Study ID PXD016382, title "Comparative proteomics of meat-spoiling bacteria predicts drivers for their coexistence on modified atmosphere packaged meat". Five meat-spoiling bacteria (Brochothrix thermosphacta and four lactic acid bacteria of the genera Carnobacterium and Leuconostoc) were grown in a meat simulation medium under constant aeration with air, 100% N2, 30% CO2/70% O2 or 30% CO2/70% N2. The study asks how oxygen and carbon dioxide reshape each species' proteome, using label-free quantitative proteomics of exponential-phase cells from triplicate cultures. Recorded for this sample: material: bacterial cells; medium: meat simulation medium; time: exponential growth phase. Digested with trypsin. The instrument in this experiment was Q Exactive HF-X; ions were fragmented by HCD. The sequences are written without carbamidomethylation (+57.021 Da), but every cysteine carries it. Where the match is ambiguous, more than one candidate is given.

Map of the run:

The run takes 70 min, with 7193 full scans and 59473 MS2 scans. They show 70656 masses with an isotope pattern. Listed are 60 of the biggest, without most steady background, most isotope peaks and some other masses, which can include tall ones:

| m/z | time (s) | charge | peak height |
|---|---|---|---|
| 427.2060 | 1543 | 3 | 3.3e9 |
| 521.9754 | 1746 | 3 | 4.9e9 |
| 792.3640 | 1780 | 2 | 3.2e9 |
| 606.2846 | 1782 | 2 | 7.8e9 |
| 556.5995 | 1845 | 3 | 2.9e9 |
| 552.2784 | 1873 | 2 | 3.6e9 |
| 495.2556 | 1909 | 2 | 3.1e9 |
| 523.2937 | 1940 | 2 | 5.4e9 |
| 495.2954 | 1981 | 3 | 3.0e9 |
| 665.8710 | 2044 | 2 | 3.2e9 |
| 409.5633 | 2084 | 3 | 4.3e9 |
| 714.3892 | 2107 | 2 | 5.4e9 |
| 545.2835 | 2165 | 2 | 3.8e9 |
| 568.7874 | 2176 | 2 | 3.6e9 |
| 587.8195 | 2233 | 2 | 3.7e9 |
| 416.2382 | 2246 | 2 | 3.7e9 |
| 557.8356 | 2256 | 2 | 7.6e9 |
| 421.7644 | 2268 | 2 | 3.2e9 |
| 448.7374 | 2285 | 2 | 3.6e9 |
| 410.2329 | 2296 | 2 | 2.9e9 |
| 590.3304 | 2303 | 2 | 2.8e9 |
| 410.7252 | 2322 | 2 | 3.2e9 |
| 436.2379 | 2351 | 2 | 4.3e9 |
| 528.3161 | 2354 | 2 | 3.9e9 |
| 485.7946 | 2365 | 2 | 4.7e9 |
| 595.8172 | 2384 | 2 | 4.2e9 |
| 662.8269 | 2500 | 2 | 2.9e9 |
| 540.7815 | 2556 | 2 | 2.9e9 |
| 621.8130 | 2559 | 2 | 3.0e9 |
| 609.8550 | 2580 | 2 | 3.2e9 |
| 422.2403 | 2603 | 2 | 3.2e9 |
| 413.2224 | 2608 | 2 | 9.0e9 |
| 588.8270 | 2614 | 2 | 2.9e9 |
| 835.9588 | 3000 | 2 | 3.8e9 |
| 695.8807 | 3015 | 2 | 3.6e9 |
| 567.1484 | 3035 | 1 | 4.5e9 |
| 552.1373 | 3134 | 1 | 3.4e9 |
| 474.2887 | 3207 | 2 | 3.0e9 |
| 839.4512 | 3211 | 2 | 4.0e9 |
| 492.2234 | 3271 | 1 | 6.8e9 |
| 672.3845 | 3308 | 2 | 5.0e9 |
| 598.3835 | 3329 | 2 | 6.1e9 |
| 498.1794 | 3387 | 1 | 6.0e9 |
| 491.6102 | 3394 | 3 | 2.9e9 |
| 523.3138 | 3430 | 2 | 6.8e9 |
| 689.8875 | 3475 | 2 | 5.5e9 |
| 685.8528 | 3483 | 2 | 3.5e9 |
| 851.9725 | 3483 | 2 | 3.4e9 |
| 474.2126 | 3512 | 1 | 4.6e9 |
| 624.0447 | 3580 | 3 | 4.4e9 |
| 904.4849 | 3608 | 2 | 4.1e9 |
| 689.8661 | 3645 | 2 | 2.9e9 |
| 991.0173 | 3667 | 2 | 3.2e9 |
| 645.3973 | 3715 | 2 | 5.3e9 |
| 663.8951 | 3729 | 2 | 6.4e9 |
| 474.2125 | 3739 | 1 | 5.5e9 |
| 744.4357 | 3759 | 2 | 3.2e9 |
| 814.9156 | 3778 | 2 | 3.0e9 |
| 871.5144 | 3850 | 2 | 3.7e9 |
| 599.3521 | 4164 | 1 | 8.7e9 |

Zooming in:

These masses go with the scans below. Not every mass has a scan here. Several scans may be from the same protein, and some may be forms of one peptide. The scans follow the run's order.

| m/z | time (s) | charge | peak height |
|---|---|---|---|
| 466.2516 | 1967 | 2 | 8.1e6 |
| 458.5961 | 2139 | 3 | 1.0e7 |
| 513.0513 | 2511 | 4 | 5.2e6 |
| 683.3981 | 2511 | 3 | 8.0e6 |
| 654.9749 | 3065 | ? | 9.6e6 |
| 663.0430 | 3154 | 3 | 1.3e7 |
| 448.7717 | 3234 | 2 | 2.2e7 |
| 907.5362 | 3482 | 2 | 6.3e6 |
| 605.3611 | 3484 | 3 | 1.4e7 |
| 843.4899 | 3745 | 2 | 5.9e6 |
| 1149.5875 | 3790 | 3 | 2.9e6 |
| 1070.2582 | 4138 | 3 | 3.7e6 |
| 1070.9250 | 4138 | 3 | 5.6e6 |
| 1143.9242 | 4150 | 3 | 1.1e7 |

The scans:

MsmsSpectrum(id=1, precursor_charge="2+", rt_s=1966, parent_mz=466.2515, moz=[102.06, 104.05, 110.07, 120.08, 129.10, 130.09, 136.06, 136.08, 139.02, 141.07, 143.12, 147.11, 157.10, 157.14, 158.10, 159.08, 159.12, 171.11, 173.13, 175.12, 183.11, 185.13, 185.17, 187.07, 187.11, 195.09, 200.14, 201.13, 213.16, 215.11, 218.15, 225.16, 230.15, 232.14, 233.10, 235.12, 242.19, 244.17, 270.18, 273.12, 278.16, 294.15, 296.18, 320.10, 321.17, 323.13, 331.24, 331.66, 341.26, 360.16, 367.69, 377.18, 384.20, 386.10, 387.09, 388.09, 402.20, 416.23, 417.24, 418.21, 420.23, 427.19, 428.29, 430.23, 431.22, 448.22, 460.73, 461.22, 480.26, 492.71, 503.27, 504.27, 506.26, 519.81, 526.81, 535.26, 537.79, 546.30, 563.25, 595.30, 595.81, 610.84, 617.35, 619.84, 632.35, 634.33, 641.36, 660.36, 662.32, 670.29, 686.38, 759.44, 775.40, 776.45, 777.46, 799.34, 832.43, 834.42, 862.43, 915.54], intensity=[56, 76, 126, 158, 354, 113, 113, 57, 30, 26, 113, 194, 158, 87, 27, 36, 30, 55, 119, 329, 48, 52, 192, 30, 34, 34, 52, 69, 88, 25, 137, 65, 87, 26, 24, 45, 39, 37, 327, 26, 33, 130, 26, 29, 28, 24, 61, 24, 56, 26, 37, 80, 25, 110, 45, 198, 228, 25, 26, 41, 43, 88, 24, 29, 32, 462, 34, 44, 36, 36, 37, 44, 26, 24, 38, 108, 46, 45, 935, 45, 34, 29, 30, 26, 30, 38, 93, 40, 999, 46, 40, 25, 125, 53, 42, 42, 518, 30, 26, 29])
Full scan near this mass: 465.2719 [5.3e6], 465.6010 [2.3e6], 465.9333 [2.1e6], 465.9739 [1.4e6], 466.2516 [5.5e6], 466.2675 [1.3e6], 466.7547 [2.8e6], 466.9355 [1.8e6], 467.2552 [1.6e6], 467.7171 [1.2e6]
Fragment annotation:
175.12 y1+ +R
377.18 y3+ +SD
448.22 y4+ +A
563.25 y5+ +D
662.32 y6+ +V
331.66 y6++
775.40 y7+ +I
832.43 y8+ +G
157.10 b2+ +VG
270.18 b3+ +I
158.10 y1-NH3+
273.12 y2-NH3+
360.16 y3-NH3+
129.10 a2+
242.19 a3+
141.07 AS-H2O internal
143.12 GI-CO internal
159.08 AS internal
171.11 GI internal
185.17 IV-CO internal
187.07 DA internal
187.11 VD-CO internal
213.16 IV internal
215.11 VD internal
Likeliest peptide: VGIVDASDR
Match probability: 99%
Source protein: UDP-N-acetylglucosamine--N-acetylmuramyl-(pentapeptide) pyrophosphoryl-undecaprenol N-acetylglucosamine transferase (murG, A0A5F0MDH7)

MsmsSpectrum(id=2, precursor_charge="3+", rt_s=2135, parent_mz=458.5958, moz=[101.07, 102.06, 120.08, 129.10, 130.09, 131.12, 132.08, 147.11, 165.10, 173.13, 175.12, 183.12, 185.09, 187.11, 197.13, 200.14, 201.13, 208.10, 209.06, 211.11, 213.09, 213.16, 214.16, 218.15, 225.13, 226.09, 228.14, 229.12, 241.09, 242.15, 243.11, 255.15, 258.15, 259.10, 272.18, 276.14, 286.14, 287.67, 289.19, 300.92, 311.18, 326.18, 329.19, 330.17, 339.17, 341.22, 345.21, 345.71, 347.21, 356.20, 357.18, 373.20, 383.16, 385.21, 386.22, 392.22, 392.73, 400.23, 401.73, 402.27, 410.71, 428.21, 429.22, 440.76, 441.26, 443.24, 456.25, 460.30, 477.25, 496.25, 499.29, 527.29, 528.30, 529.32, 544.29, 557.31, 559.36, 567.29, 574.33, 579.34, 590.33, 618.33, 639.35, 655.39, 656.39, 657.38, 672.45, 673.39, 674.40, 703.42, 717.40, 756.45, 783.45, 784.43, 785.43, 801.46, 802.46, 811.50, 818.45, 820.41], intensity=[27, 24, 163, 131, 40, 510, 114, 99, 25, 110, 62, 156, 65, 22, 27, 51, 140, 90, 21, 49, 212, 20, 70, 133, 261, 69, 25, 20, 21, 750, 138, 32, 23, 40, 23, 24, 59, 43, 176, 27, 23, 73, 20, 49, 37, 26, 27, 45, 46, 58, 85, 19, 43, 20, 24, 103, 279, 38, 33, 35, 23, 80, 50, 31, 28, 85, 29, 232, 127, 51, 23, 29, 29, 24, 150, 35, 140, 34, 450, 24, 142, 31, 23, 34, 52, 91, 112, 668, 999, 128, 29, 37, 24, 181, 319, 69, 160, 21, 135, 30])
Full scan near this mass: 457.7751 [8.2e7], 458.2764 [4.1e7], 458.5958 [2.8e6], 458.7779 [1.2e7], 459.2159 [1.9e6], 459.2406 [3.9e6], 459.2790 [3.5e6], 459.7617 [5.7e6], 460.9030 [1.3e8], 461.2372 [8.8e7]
Fragment annotation:
175.12 y1+ +R
272.18 y2+ +P
386.22 y3+ +N
443.24 y4+ +G
544.29 y5+ +T
657.38 y6+ +L
756.45 y7+ +V
276.14 b2+ +FQ
618.33 b5+ +DKV
717.40 b6+ +V
255.15 y2-NH3+
590.33 a5+
101.07 imm. Q
120.08 imm. F
Likeliest peptide: FQDKVVLTGNPR
Match probability: 90%
Source protein: UDP-N-acetylglucosamine--N-acetylmuramyl-(pentapeptide) pyrophosphoryl-undecaprenol N-acetylglucosamine transferase (murG, A0A5F0MDH7)
Another precursor seems to contribute: NQLVIATR, charge 2, m/z 457.78; its peaks: b2+ 243.11, y3+ 347.21, b3+ 356.20, y5+ 559.36, y6+ 672.45

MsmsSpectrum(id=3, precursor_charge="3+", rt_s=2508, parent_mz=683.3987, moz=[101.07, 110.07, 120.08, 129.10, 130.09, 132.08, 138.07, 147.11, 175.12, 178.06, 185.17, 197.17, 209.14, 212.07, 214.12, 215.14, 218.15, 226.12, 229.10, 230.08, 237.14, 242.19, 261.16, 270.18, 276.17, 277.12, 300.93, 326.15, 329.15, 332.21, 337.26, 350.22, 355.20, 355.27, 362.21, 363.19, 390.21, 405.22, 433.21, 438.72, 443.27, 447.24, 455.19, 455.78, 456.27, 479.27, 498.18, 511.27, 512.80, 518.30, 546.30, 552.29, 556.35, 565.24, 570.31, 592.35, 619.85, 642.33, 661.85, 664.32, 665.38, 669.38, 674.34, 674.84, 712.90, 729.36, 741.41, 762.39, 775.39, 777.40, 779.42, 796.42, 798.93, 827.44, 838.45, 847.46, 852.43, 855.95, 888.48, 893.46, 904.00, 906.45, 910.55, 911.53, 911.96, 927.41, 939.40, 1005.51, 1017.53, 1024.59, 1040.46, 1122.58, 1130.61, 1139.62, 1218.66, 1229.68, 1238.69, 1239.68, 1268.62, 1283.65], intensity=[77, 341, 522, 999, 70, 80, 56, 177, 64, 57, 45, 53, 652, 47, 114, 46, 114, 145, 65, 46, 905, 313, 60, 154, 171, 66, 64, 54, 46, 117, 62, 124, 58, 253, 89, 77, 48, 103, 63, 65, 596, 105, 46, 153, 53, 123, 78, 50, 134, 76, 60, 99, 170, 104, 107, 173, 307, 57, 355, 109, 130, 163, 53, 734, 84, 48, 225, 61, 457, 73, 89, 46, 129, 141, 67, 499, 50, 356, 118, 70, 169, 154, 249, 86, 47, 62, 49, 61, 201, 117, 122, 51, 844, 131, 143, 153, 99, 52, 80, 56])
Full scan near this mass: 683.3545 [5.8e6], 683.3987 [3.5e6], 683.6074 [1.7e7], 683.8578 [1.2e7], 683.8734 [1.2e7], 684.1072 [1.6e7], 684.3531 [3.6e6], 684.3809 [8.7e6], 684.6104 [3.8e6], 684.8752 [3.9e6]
Fragment annotation:
147.11 y1+ +K
261.16 y2+ +N
362.21 y3+ +T
518.30 y5+ +GV
1283.65 y12+
642.33 y12++
798.93 y15++ +TIV
847.46 y16++ +P
904.00 y17++ +I
242.19 b2+ +LK
355.27 b3+ +I
129.10 y1-H2O+
130.09 y1-NH3+
443.27 y4-H2O+
838.45 y16-H2O++
337.26 b3-H2O+
218.15 b4-NH3++
350.22 IVH internal
479.27 IVHE internal
101.07 imm. Q
110.07 imm. H
Likeliest peptide: LKIPTIVHEQNSVAGVTNK
Match probability: 90%
Source protein: UDP-N-acetylglucosamine--N-acetylmuramyl-(pentapeptide) pyrophosphoryl-undecaprenol N-acetylglucosamine transferase (murG, A0A5F0MDH7)
Another precursor seems to contribute: FKEFLNNQGGDGSVVDNPEKLPQAK, charge 4, m/z 683.60; its peaks: b2+ 276.17, b3+ 405.22, b4+ 552.29, y5+ 556.35, b6+ 779.42, b7+ 893.46, y8+ 910.55, y9+ 1024.59, y10+ 1139.62, y11+ 1238.69

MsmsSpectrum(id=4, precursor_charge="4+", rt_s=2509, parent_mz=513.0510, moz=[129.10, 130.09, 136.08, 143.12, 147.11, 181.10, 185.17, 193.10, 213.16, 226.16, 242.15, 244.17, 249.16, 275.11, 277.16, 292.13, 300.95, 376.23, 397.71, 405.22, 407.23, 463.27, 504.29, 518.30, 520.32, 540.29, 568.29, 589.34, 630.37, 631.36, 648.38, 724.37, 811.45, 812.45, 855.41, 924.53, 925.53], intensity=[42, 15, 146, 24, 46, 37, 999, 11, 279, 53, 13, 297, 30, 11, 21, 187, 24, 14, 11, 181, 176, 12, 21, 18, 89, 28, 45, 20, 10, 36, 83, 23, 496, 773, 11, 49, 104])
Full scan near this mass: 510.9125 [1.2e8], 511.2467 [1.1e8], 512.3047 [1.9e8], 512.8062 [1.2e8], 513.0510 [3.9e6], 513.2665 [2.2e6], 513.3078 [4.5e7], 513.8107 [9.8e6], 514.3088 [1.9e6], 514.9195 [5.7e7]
Fragment annotation:
147.11 y1+ +K
518.30 y5+
589.34 y6+ +A
130.09 y1-NH3+
Likeliest peptide: LKIPTIVHEQNSVAGVTNK picked at isotope +1
Match probability: 60%
Source protein: UDP-N-acetylglucosamine--N-acetylmuramyl-(pentapeptide) pyrophosphoryl-undecaprenol N-acetylglucosamine transferase (murG, A0A5F0MDH7), if the peptide is right

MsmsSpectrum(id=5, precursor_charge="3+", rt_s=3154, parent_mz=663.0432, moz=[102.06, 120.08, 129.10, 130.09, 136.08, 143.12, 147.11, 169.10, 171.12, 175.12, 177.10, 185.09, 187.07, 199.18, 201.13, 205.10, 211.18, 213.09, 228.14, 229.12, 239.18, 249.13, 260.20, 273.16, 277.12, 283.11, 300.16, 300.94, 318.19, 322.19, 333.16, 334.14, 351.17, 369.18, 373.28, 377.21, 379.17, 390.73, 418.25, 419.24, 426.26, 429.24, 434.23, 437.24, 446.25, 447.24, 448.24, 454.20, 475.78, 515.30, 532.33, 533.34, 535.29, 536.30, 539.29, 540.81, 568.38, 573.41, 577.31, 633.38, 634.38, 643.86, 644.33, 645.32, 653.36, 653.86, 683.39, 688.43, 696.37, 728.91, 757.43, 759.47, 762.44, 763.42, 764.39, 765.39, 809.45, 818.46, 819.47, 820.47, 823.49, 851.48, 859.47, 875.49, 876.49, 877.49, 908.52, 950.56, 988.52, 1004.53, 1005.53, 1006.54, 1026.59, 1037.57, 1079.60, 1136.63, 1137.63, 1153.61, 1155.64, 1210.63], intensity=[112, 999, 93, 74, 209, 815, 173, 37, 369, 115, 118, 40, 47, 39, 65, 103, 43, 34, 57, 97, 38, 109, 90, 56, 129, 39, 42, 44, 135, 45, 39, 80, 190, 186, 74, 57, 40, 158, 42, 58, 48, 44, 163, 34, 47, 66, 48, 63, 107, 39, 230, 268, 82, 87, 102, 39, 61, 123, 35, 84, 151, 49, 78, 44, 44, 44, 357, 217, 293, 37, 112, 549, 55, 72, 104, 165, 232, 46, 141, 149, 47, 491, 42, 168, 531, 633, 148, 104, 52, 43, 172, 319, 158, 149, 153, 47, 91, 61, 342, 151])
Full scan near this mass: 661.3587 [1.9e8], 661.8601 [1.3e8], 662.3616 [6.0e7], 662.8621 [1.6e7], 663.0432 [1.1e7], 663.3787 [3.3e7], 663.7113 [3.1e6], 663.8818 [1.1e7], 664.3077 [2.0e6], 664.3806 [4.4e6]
Fragment annotation:
147.11 y1+ +K
377.21 y3+ +TE
434.23 y4+ +G
696.37 y6+ +YV
809.45 y7+ +L
908.52 y8+ +V
1037.57 y9+ +E
1136.63 y10+ +V
859.47 y16++
683.39 b6+
390.73 b7++ +P
851.48 b8+ +A
950.56 b9+ +V
475.78 b9++
1079.60 b10+ +E
129.10 y1-H2O+
130.09 y1-NH3+
446.25 y8-NH3++
643.86 y12-H2O++
762.44 b7-H2O+
763.42 b7-NH3+
823.49 a8+
300.16 AVE internal
102.06 imm. E
136.08 imm. Y
Likeliest peptide: RLQAVDPAVEVLYVGTEK
Match probability: 99%
Source protein: UDP-N-acetylglucosamine--N-acetylmuramyl-(pentapeptide) pyrophosphoryl-undecaprenol N-acetylglucosamine transferase (murG, A0A5F0MDH7)

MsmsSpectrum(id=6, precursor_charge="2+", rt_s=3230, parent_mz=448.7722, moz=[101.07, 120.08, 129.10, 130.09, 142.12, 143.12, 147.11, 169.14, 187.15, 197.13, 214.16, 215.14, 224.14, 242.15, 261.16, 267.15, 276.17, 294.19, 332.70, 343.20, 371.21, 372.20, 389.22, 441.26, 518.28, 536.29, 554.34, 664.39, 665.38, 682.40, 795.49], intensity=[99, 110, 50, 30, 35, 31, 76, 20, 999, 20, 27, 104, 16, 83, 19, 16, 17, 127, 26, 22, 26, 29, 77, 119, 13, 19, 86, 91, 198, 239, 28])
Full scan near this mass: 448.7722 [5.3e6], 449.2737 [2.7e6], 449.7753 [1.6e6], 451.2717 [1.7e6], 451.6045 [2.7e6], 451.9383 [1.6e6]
Fragment annotation:
147.11 y1+ +K
294.19 y2+ +F
441.26 y3+ +F
554.34 y4+ +L
682.40 y5+ +Q
795.49 y6+ +I
215.14 b2+ +TI
343.20 b3+ +Q
129.10 y1-H2O+
130.09 y1-NH3+
276.17 y2-H2O+
665.38 y5-NH3+
197.13 b2-H2O+
187.15 a2+
214.16 IQ-CO internal
242.15 IQ internal
261.16 LF internal
389.22 QLF internal
536.29 QLFF internal
101.07 imm. Q
120.08 imm. F
Likeliest peptide: TIQLFFK
Match probability: 99%
Source protein: UDP-N-acetylglucosamine--N-acetylmuramyl-(pentapeptide) pyrophosphoryl-undecaprenol N-acetylglucosamine transferase (murG, A0A5F0MDH7)

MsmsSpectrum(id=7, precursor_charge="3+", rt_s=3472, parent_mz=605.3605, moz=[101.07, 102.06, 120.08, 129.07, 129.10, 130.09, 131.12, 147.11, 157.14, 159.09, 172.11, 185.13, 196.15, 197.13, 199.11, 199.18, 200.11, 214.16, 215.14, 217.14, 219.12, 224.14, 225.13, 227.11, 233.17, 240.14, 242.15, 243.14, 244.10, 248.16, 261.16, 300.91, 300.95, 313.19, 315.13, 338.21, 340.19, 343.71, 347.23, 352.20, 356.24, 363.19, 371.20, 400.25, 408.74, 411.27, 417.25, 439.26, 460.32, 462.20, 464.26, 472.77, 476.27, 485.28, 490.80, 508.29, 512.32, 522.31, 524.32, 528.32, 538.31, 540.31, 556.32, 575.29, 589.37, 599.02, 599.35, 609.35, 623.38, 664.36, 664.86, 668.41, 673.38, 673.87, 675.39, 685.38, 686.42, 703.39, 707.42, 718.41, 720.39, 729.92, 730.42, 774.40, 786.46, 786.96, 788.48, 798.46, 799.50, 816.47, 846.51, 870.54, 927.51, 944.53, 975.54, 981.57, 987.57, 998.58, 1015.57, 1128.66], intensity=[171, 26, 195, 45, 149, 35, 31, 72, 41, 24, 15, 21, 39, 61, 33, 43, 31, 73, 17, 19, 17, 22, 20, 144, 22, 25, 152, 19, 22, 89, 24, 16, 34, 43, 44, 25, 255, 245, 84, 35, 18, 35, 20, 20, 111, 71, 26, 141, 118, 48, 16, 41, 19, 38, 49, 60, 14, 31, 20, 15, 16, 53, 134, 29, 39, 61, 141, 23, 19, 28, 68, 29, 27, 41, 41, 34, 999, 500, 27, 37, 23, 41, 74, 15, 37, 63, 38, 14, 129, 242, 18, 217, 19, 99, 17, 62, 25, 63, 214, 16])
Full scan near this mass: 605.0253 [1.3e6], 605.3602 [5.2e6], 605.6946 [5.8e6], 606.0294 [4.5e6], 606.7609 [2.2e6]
Fragment annotation:
147.11 y1+ +K
248.16 y2+ +T
347.23 y3+ +V
460.32 y4+ +L
589.37 y5+ +E
686.42 y6+ +P
343.71 y6++
799.50 y7+ +L
400.25 y7++
870.54 y8+ +A
729.92 y13++
356.24 b3+ +KIN
485.28 b4+ +E
556.32 b5+ +A
703.39 b6+ +F
352.20 b6++
816.47 b7+ +L
408.74 b7++
944.53 b8+ +Q
472.77 b8++
1015.57 b9+ +A
508.29 b9++
1128.66 b10+ +L
129.10 y1-H2O+
130.09 y1-NH3+
668.41 y6-H2O+
981.57 y9-NH3+
490.80 y9-H2O++
538.31 b5-H2O+
685.38 b6-H2O+
798.46 b7-H2O+
927.51 b8-NH3+
464.26 b8-NH3++
528.32 a5+
675.39 a6+
788.48 a7+
987.57 a9+
599.35 parent-H2O+++
157.14 AL-CO internal
172.11 QA-CO internal
185.13 AL internal
199.11 PE-CO internal
200.11 QA internal
214.16 LQ-CO internal
215.14 EL-CO internal
219.12 AF internal
225.13 EL-H2O internal
227.11 PE internal
233.17 FL-CO internal
242.15 LQ internal
243.14 EL internal
244.10 NE internal
261.16 FL internal
313.19 LQA internal
315.13 NEA internal
340.19 LPE internal
439.26 PELV internal
462.20 NEAF internal
540.31 PELVT internal
101.07 imm. Q
102.06 imm. E
120.08 imm. F
Likeliest peptide: KINEAFLQALPELVTK
Match probability: 99%
Source protein: UDP-N-acetylglucosamine--N-acetylmuramyl-(pentapeptide) pyrophosphoryl-undecaprenol N-acetylglucosamine transferase (murG, A0A5F0MDH7)

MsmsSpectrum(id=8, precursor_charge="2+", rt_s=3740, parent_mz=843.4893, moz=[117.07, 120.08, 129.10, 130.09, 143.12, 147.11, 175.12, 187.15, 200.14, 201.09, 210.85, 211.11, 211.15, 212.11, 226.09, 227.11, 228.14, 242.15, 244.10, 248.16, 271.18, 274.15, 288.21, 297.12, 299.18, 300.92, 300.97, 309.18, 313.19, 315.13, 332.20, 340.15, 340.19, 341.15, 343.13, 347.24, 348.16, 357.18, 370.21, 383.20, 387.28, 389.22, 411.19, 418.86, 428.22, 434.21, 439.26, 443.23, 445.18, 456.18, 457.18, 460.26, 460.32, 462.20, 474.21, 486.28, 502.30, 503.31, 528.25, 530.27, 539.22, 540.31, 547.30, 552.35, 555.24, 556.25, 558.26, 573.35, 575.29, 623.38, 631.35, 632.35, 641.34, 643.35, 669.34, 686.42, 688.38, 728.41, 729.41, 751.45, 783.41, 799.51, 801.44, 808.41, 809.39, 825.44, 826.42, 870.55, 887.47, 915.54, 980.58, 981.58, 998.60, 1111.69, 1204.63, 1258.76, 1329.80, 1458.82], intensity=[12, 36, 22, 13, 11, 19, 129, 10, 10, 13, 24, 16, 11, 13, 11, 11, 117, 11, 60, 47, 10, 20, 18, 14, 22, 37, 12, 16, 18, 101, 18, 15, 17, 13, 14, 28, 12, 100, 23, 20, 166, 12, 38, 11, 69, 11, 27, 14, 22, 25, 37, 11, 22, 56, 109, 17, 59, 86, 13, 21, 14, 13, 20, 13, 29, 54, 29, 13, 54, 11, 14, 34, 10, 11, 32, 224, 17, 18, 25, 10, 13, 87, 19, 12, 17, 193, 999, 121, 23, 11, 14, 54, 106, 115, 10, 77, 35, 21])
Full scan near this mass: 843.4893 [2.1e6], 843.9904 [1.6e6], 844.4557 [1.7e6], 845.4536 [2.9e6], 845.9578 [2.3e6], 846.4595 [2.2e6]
Against scan 7, this peptide measures about 128.10 Da lighter. Recurring here: that scan's y1+, y2+, y3+, y4+, y6+, y7+ and y8+. Shifted by that mass: that scan's b3+ to 228.14 (b2+ here), b4+ to 357.18 (b3+ here), b5+ to 428.22 (b4+ here), b6+ to 575.29 (b5+ here), b7+ to 688.38 (b6+ here).
Fragment annotation:
147.11 y1+ +K
248.16 y2+ +T
347.24 y3+ +V
460.32 y4+ +L
686.42 y6+ +PE
799.51 y7+ +L
870.55 y8+ +A
998.60 y9+ +Q
1111.69 y10+ +L
1258.76 y11+ +F
1329.80 y12+ +A
228.14 b2+ +IN
357.18 b3+ +E
428.22 b4+ +A
575.29 b5+ +F
688.38 b6+ +L
887.47 b8+ +QA
129.10 y1-H2O+
130.09 y1-NH3+
980.58 y9-H2O+
981.58 y9-NH3+
211.11 b2-NH3+
340.15 b3-NH3+
411.19 b4-NH3+
558.26 b5-NH3+
200.14 a2+
547.30 a5+
297.12 NEA-H2O internal
313.19 LQA internal
315.13 NEA internal
332.20 AFL internal
340.19 LPE internal
348.16 EAF internal
389.22 FLQ internal
462.20 NEAF internal
540.31 PELVT internal
120.08 imm. F
Likeliest peptide: INEAFLQALPELVTK
Match probability: 99%
Source protein: UDP-N-acetylglucosamine--N-acetylmuramyl-(pentapeptide) pyrophosphoryl-undecaprenol N-acetylglucosamine transferase (murG, A0A5F0MDH7)

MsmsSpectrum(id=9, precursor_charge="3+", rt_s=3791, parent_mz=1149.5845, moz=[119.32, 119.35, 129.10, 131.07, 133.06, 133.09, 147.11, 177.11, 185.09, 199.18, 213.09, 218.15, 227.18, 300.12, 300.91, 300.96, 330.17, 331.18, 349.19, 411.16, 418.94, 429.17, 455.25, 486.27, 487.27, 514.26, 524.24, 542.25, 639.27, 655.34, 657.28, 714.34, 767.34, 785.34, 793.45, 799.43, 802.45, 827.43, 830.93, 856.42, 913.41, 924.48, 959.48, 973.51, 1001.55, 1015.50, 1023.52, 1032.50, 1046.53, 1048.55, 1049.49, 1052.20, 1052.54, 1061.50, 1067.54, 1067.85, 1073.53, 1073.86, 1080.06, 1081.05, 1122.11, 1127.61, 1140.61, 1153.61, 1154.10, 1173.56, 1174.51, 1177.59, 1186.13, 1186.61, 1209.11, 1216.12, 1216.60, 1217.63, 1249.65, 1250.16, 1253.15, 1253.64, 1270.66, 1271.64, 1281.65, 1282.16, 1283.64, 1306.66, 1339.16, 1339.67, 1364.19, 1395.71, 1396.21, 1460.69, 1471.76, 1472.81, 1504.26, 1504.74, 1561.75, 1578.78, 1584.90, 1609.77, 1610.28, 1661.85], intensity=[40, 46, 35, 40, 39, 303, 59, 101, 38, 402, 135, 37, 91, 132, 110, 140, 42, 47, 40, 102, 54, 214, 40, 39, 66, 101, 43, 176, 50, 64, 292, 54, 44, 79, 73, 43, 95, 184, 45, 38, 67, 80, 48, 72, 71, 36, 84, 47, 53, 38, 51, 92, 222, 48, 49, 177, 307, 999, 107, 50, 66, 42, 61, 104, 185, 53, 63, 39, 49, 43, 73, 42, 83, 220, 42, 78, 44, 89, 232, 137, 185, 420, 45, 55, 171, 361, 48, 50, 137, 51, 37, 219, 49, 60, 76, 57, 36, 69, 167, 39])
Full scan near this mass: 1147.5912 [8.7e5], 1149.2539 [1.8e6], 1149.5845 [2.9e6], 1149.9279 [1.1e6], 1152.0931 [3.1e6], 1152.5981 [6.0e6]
Fragment annotation:
147.11 y1+ +K
218.15 y2+ +A
349.19 y3+ +M
973.51 y8+
487.27 y8++
1216.60 y10+ +NE
830.93 y14++
959.48 y17++ +AAD
1023.52 y18++ +Q
1080.06 y19++ +I
1253.64 y22++ +AQ[Deamidated]F
1282.16 y23++ +G
1339.67 y24++ +D
1396.21 y25++ +L
1504.26 y27++ +SE
1561.75 y28++ +D
1610.28 y29++ +P
1073.86 y29+++
227.18 b2+ +LI
655.34 b6+
129.10 y1-H2O+
331.18 y3-H2O+
1209.11 y21-H2O++
199.18 a2+
300.12 PDS internal
330.17 SEL internal
429.17 PDSE internal
542.25 PDSEL internal
657.28 PDSELD internal
Likeliest peptide: LIPDSELDGAQ[Deamidated]FIQAADALM[Oxidation]LNEPLREEMAK picked at isotope +1
Match probability: 75%
Other possibilities: LIPDSELDGAQFIQAADALM[Oxidation]LNEPLREEMAK picked at isotope +2 (prob. 5%); LIPDSELDGAQFIQ[Deamidated]AADALM[Oxidation]LNEPLREEMAK picked at isotope +1 (prob. 5%)
A deamidated peptide is hard to tell from a heavier isotope of the unmodified one.
Source protein: UDP-N-acetylglucosamine--N-acetylmuramyl-(pentapeptide) pyrophosphoryl-undecaprenol N-acetylglucosamine transferase (murG, A0A5F0MDH7)

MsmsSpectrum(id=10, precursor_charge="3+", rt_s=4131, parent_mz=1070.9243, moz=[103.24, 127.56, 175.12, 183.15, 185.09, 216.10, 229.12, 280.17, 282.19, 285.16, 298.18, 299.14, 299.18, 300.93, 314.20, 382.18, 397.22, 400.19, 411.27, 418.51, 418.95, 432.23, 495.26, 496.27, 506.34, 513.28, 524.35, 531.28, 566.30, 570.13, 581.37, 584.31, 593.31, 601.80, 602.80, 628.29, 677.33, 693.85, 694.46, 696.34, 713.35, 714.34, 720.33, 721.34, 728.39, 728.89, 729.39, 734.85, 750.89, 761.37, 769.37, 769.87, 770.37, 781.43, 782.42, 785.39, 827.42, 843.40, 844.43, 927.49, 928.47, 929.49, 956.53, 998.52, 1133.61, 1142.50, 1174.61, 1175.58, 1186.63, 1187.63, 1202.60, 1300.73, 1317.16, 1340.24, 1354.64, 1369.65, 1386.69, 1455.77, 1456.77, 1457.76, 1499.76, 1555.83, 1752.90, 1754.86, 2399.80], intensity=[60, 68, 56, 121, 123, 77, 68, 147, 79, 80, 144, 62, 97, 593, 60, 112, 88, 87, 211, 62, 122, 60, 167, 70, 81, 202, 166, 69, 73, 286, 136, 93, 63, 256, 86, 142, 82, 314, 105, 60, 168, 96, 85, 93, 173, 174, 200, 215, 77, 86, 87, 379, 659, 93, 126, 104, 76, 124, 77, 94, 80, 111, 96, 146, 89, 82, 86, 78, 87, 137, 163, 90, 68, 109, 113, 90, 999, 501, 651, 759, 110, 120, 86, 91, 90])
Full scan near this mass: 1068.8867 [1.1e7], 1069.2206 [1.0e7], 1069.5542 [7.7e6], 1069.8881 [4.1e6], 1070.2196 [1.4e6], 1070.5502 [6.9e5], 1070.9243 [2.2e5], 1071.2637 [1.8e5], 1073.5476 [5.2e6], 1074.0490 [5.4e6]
Fragment annotation:
513.28 y4+
843.40 y7+ +TND
1202.60 y10+ +PYV
601.80 y10++
1386.69 y12+ +PS
693.85 y12++
1499.76 y13+ +I
216.10 b3+ +SGA
531.28 b6+ +TTL
844.43 b9+ +AEL
1186.63 b13+
495.26 y4-H2O+
1369.65 y12-NH3+
1174.61 y22-NH3++
299.14 b4-H2O+
400.19 b5-H2O+
584.31 b7-H2O+
713.35 b8-H2O+
927.49 b10-H2O+
998.52 b11-H2O+
280.17 LPS-H2O internal
298.18 LPS internal
411.27 LPSI internal
524.35 PSILI internal
1187.63 b13+ isotope
Likeliest peptide: SGATTLAELTALGLPSILIPSPYVTNDHQTK picked at isotope +2
Match probability: 90%
Source protein: UDP-N-acetylglucosamine--N-acetylmuramyl-(pentapeptide) pyrophosphoryl-undecaprenol N-acetylglucosamine transferase (murG, A0A5F0MDH7)

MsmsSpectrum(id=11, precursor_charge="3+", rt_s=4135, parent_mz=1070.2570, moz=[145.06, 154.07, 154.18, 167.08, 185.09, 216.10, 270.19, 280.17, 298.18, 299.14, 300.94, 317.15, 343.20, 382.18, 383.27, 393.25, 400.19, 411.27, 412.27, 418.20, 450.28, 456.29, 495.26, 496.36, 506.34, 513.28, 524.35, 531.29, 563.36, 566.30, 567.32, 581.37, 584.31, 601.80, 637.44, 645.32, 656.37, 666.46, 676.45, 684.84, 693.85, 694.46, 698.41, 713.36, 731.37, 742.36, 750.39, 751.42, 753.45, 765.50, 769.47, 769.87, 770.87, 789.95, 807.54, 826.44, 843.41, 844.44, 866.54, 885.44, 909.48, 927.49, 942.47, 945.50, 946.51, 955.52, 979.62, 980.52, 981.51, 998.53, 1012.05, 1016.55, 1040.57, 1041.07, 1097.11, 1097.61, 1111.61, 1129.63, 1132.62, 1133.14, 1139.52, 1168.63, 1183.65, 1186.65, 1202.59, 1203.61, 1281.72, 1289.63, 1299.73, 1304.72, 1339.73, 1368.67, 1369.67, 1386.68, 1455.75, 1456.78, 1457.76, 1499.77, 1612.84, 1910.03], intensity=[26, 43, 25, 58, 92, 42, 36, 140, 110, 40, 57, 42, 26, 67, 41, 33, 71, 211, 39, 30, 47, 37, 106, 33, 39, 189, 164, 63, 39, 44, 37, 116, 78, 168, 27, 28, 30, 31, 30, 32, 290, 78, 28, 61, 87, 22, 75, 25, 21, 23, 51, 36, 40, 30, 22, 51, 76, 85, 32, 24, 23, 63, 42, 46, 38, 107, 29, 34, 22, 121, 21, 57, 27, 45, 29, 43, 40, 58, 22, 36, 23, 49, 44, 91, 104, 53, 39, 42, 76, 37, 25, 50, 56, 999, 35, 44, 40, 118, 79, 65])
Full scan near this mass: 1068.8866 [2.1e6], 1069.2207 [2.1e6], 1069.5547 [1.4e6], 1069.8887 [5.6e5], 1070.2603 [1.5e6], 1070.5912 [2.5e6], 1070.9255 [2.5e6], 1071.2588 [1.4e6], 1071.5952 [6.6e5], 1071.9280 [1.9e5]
Fragment annotation:
513.28 y4+
742.36 y6+ +ND
843.41 y7+ +T
942.47 y8+ +V
1202.59 y10+ +PY
601.80 y10++
1289.63 y11+ +S
645.32 y11++
1386.68 y12+ +P
693.85 y12++
1499.77 y13+ +I
750.39 y13++
1612.84 y14+ +L
1910.03 y17+ +PSI
955.52 y17++
1012.05 y18++ +L
1040.57 y19++ +G
1097.11 y20++ +L
1132.62 y21++ +A
1339.73 y25++
145.06 b2+ +SG
216.10 b3+ +A
317.15 b4+ +T
418.20 b5+ +T
531.29 b6+ +L
731.37 b8+ +AE
844.44 b9+ +L
945.50 b10+ +T
1016.55 b11+ +A
1129.63 b12+ +L
1186.65 b13+ +G
1299.73 b14+ +L
1368.67 y12-H2O+
1369.67 y12-NH3+
684.84 y12-H2O++
946.51 y17-H2O++
299.14 b4-H2O+
400.19 b5-H2O+
584.31 b7-H2O+
713.36 b8-H2O+
826.44 b9-H2O+
927.49 b10-H2O+
998.53 b11-H2O+
1111.61 b12-H2O+
1168.63 b13-H2O+
1281.72 b14-H2O+
167.08 PS-H2O internal
185.09 PS internal
280.17 LPS-H2O internal
298.18 LPS internal
343.20 TALG internal
411.27 LPSI internal
524.35 PSILI internal
1041.07 y19++ isotope
1097.61 y20++ isotope
Likeliest peptide: SGATTLAELTALGLPSILIPSPYVTNDHQTK
Match probability: 99%
Source protein: UDP-N-acetylglucosamine--N-acetylmuramyl-(pentapeptide) pyrophosphoryl-undecaprenol N-acetylglucosamine transferase (murG, A0A5F0MDH7)

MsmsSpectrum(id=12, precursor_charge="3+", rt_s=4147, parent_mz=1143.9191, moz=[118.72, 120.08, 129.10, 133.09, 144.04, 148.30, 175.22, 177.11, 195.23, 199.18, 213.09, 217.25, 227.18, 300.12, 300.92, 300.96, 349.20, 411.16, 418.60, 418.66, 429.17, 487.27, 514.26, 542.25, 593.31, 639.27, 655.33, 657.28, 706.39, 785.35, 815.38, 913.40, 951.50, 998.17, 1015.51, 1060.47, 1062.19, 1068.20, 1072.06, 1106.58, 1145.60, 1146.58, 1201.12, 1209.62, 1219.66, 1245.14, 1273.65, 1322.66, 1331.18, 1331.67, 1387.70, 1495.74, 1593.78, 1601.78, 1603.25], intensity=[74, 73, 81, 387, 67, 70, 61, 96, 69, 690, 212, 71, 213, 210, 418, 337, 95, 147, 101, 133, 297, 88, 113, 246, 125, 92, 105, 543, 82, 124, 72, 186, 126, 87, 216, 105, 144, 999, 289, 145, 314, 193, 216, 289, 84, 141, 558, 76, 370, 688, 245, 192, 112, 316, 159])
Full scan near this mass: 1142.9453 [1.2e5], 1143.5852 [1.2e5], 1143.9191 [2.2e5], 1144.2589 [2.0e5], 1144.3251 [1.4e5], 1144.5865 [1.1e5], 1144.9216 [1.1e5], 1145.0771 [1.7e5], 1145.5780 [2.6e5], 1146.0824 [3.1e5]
Fragment annotation:
349.20 y3+ +MAK
487.27 y8++
951.50 y17++
1015.51 y18++ +Q
1072.06 y19++ +I
1145.60 y20++ +F
1209.62 y21++ +Q
1245.14 y22++ +A
1273.65 y23++ +G
1331.18 y24++ +D
1387.70 y25++ +L
1495.74 y27++ +SE
1601.78 y29++ +PD
1068.20 y29+++
227.18 b2+ +LI
655.33 b6+
129.10 y1-H2O+
1201.12 y21-NH3++
1322.66 y24-NH3++
199.18 a2+
300.12 PDS internal
429.17 PDSE internal
542.25 PDSEL internal
657.28 PDSELD internal
120.08 imm. F
1331.67 y24++ isotope
Likeliest peptide: LIPDSELDGAQFIQAADALMLNEPLREEMAK picked at isotope +1
Match probability: 90%
Source protein: UDP-N-acetylglucosamine--N-acetylmuramyl-(pentapeptide) pyrophosphoryl-undecaprenol N-acetylglucosamine transferase (murG, A0A5F0MDH7)

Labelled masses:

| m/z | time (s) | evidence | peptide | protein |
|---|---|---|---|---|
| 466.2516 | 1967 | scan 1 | VGIVDASDR | murG |
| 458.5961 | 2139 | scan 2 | FQDKVVLTGNPR | murG |
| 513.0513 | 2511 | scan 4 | LKIPTIVHEQNSVAGVTNK picked at isotope +1 (uncertain) | murG, if the peptide is right |
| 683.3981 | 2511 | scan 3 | LKIPTIVHEQNSVAGVTNK | murG |
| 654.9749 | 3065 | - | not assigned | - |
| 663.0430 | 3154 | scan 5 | RLQAVDPAVEVLYVGTEK | murG |
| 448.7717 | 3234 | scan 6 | TIQLFFK | murG |
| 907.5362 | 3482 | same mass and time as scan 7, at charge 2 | KINEAFLQALPELVTK | murG |
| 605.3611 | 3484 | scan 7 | KINEAFLQALPELVTK | murG |
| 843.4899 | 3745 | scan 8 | INEAFLQALPELVTK | murG |
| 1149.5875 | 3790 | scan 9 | LIPDSELDGAQ[Deamidated]FIQAADALM[Oxidation]LNEPLREEMAK picked at isotope +1 (uncertain) | murG |
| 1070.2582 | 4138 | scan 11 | SGATTLAELTALGLPSILIPSPYVTNDHQTK | murG |
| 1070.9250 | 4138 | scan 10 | SGATTLAELTALGLPSILIPSPYVTNDHQTK picked at isotope +2 | murG |
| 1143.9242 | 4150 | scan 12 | LIPDSELDGAQFIQAADALMLNEPLREEMAK picked at isotope +1 | murG |

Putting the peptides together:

- Scans 1, 2, 3, 5, 6, 7, 8, 9, 10, 11 and 12: 9 peptides of UDP-N-acetylglucosamine--N-acetylmuramyl-(pentapeptide) pyrophosphoryl-undecaprenol N-acetylglucosamine transferase (murG, A0A5F0MDH7). These scans cover residues 23-40, 73-79, 114-132, 155-166, 202-217, 270-300, 313-343 and 348-356 of its 367 residues. Scan 4 may belong here too.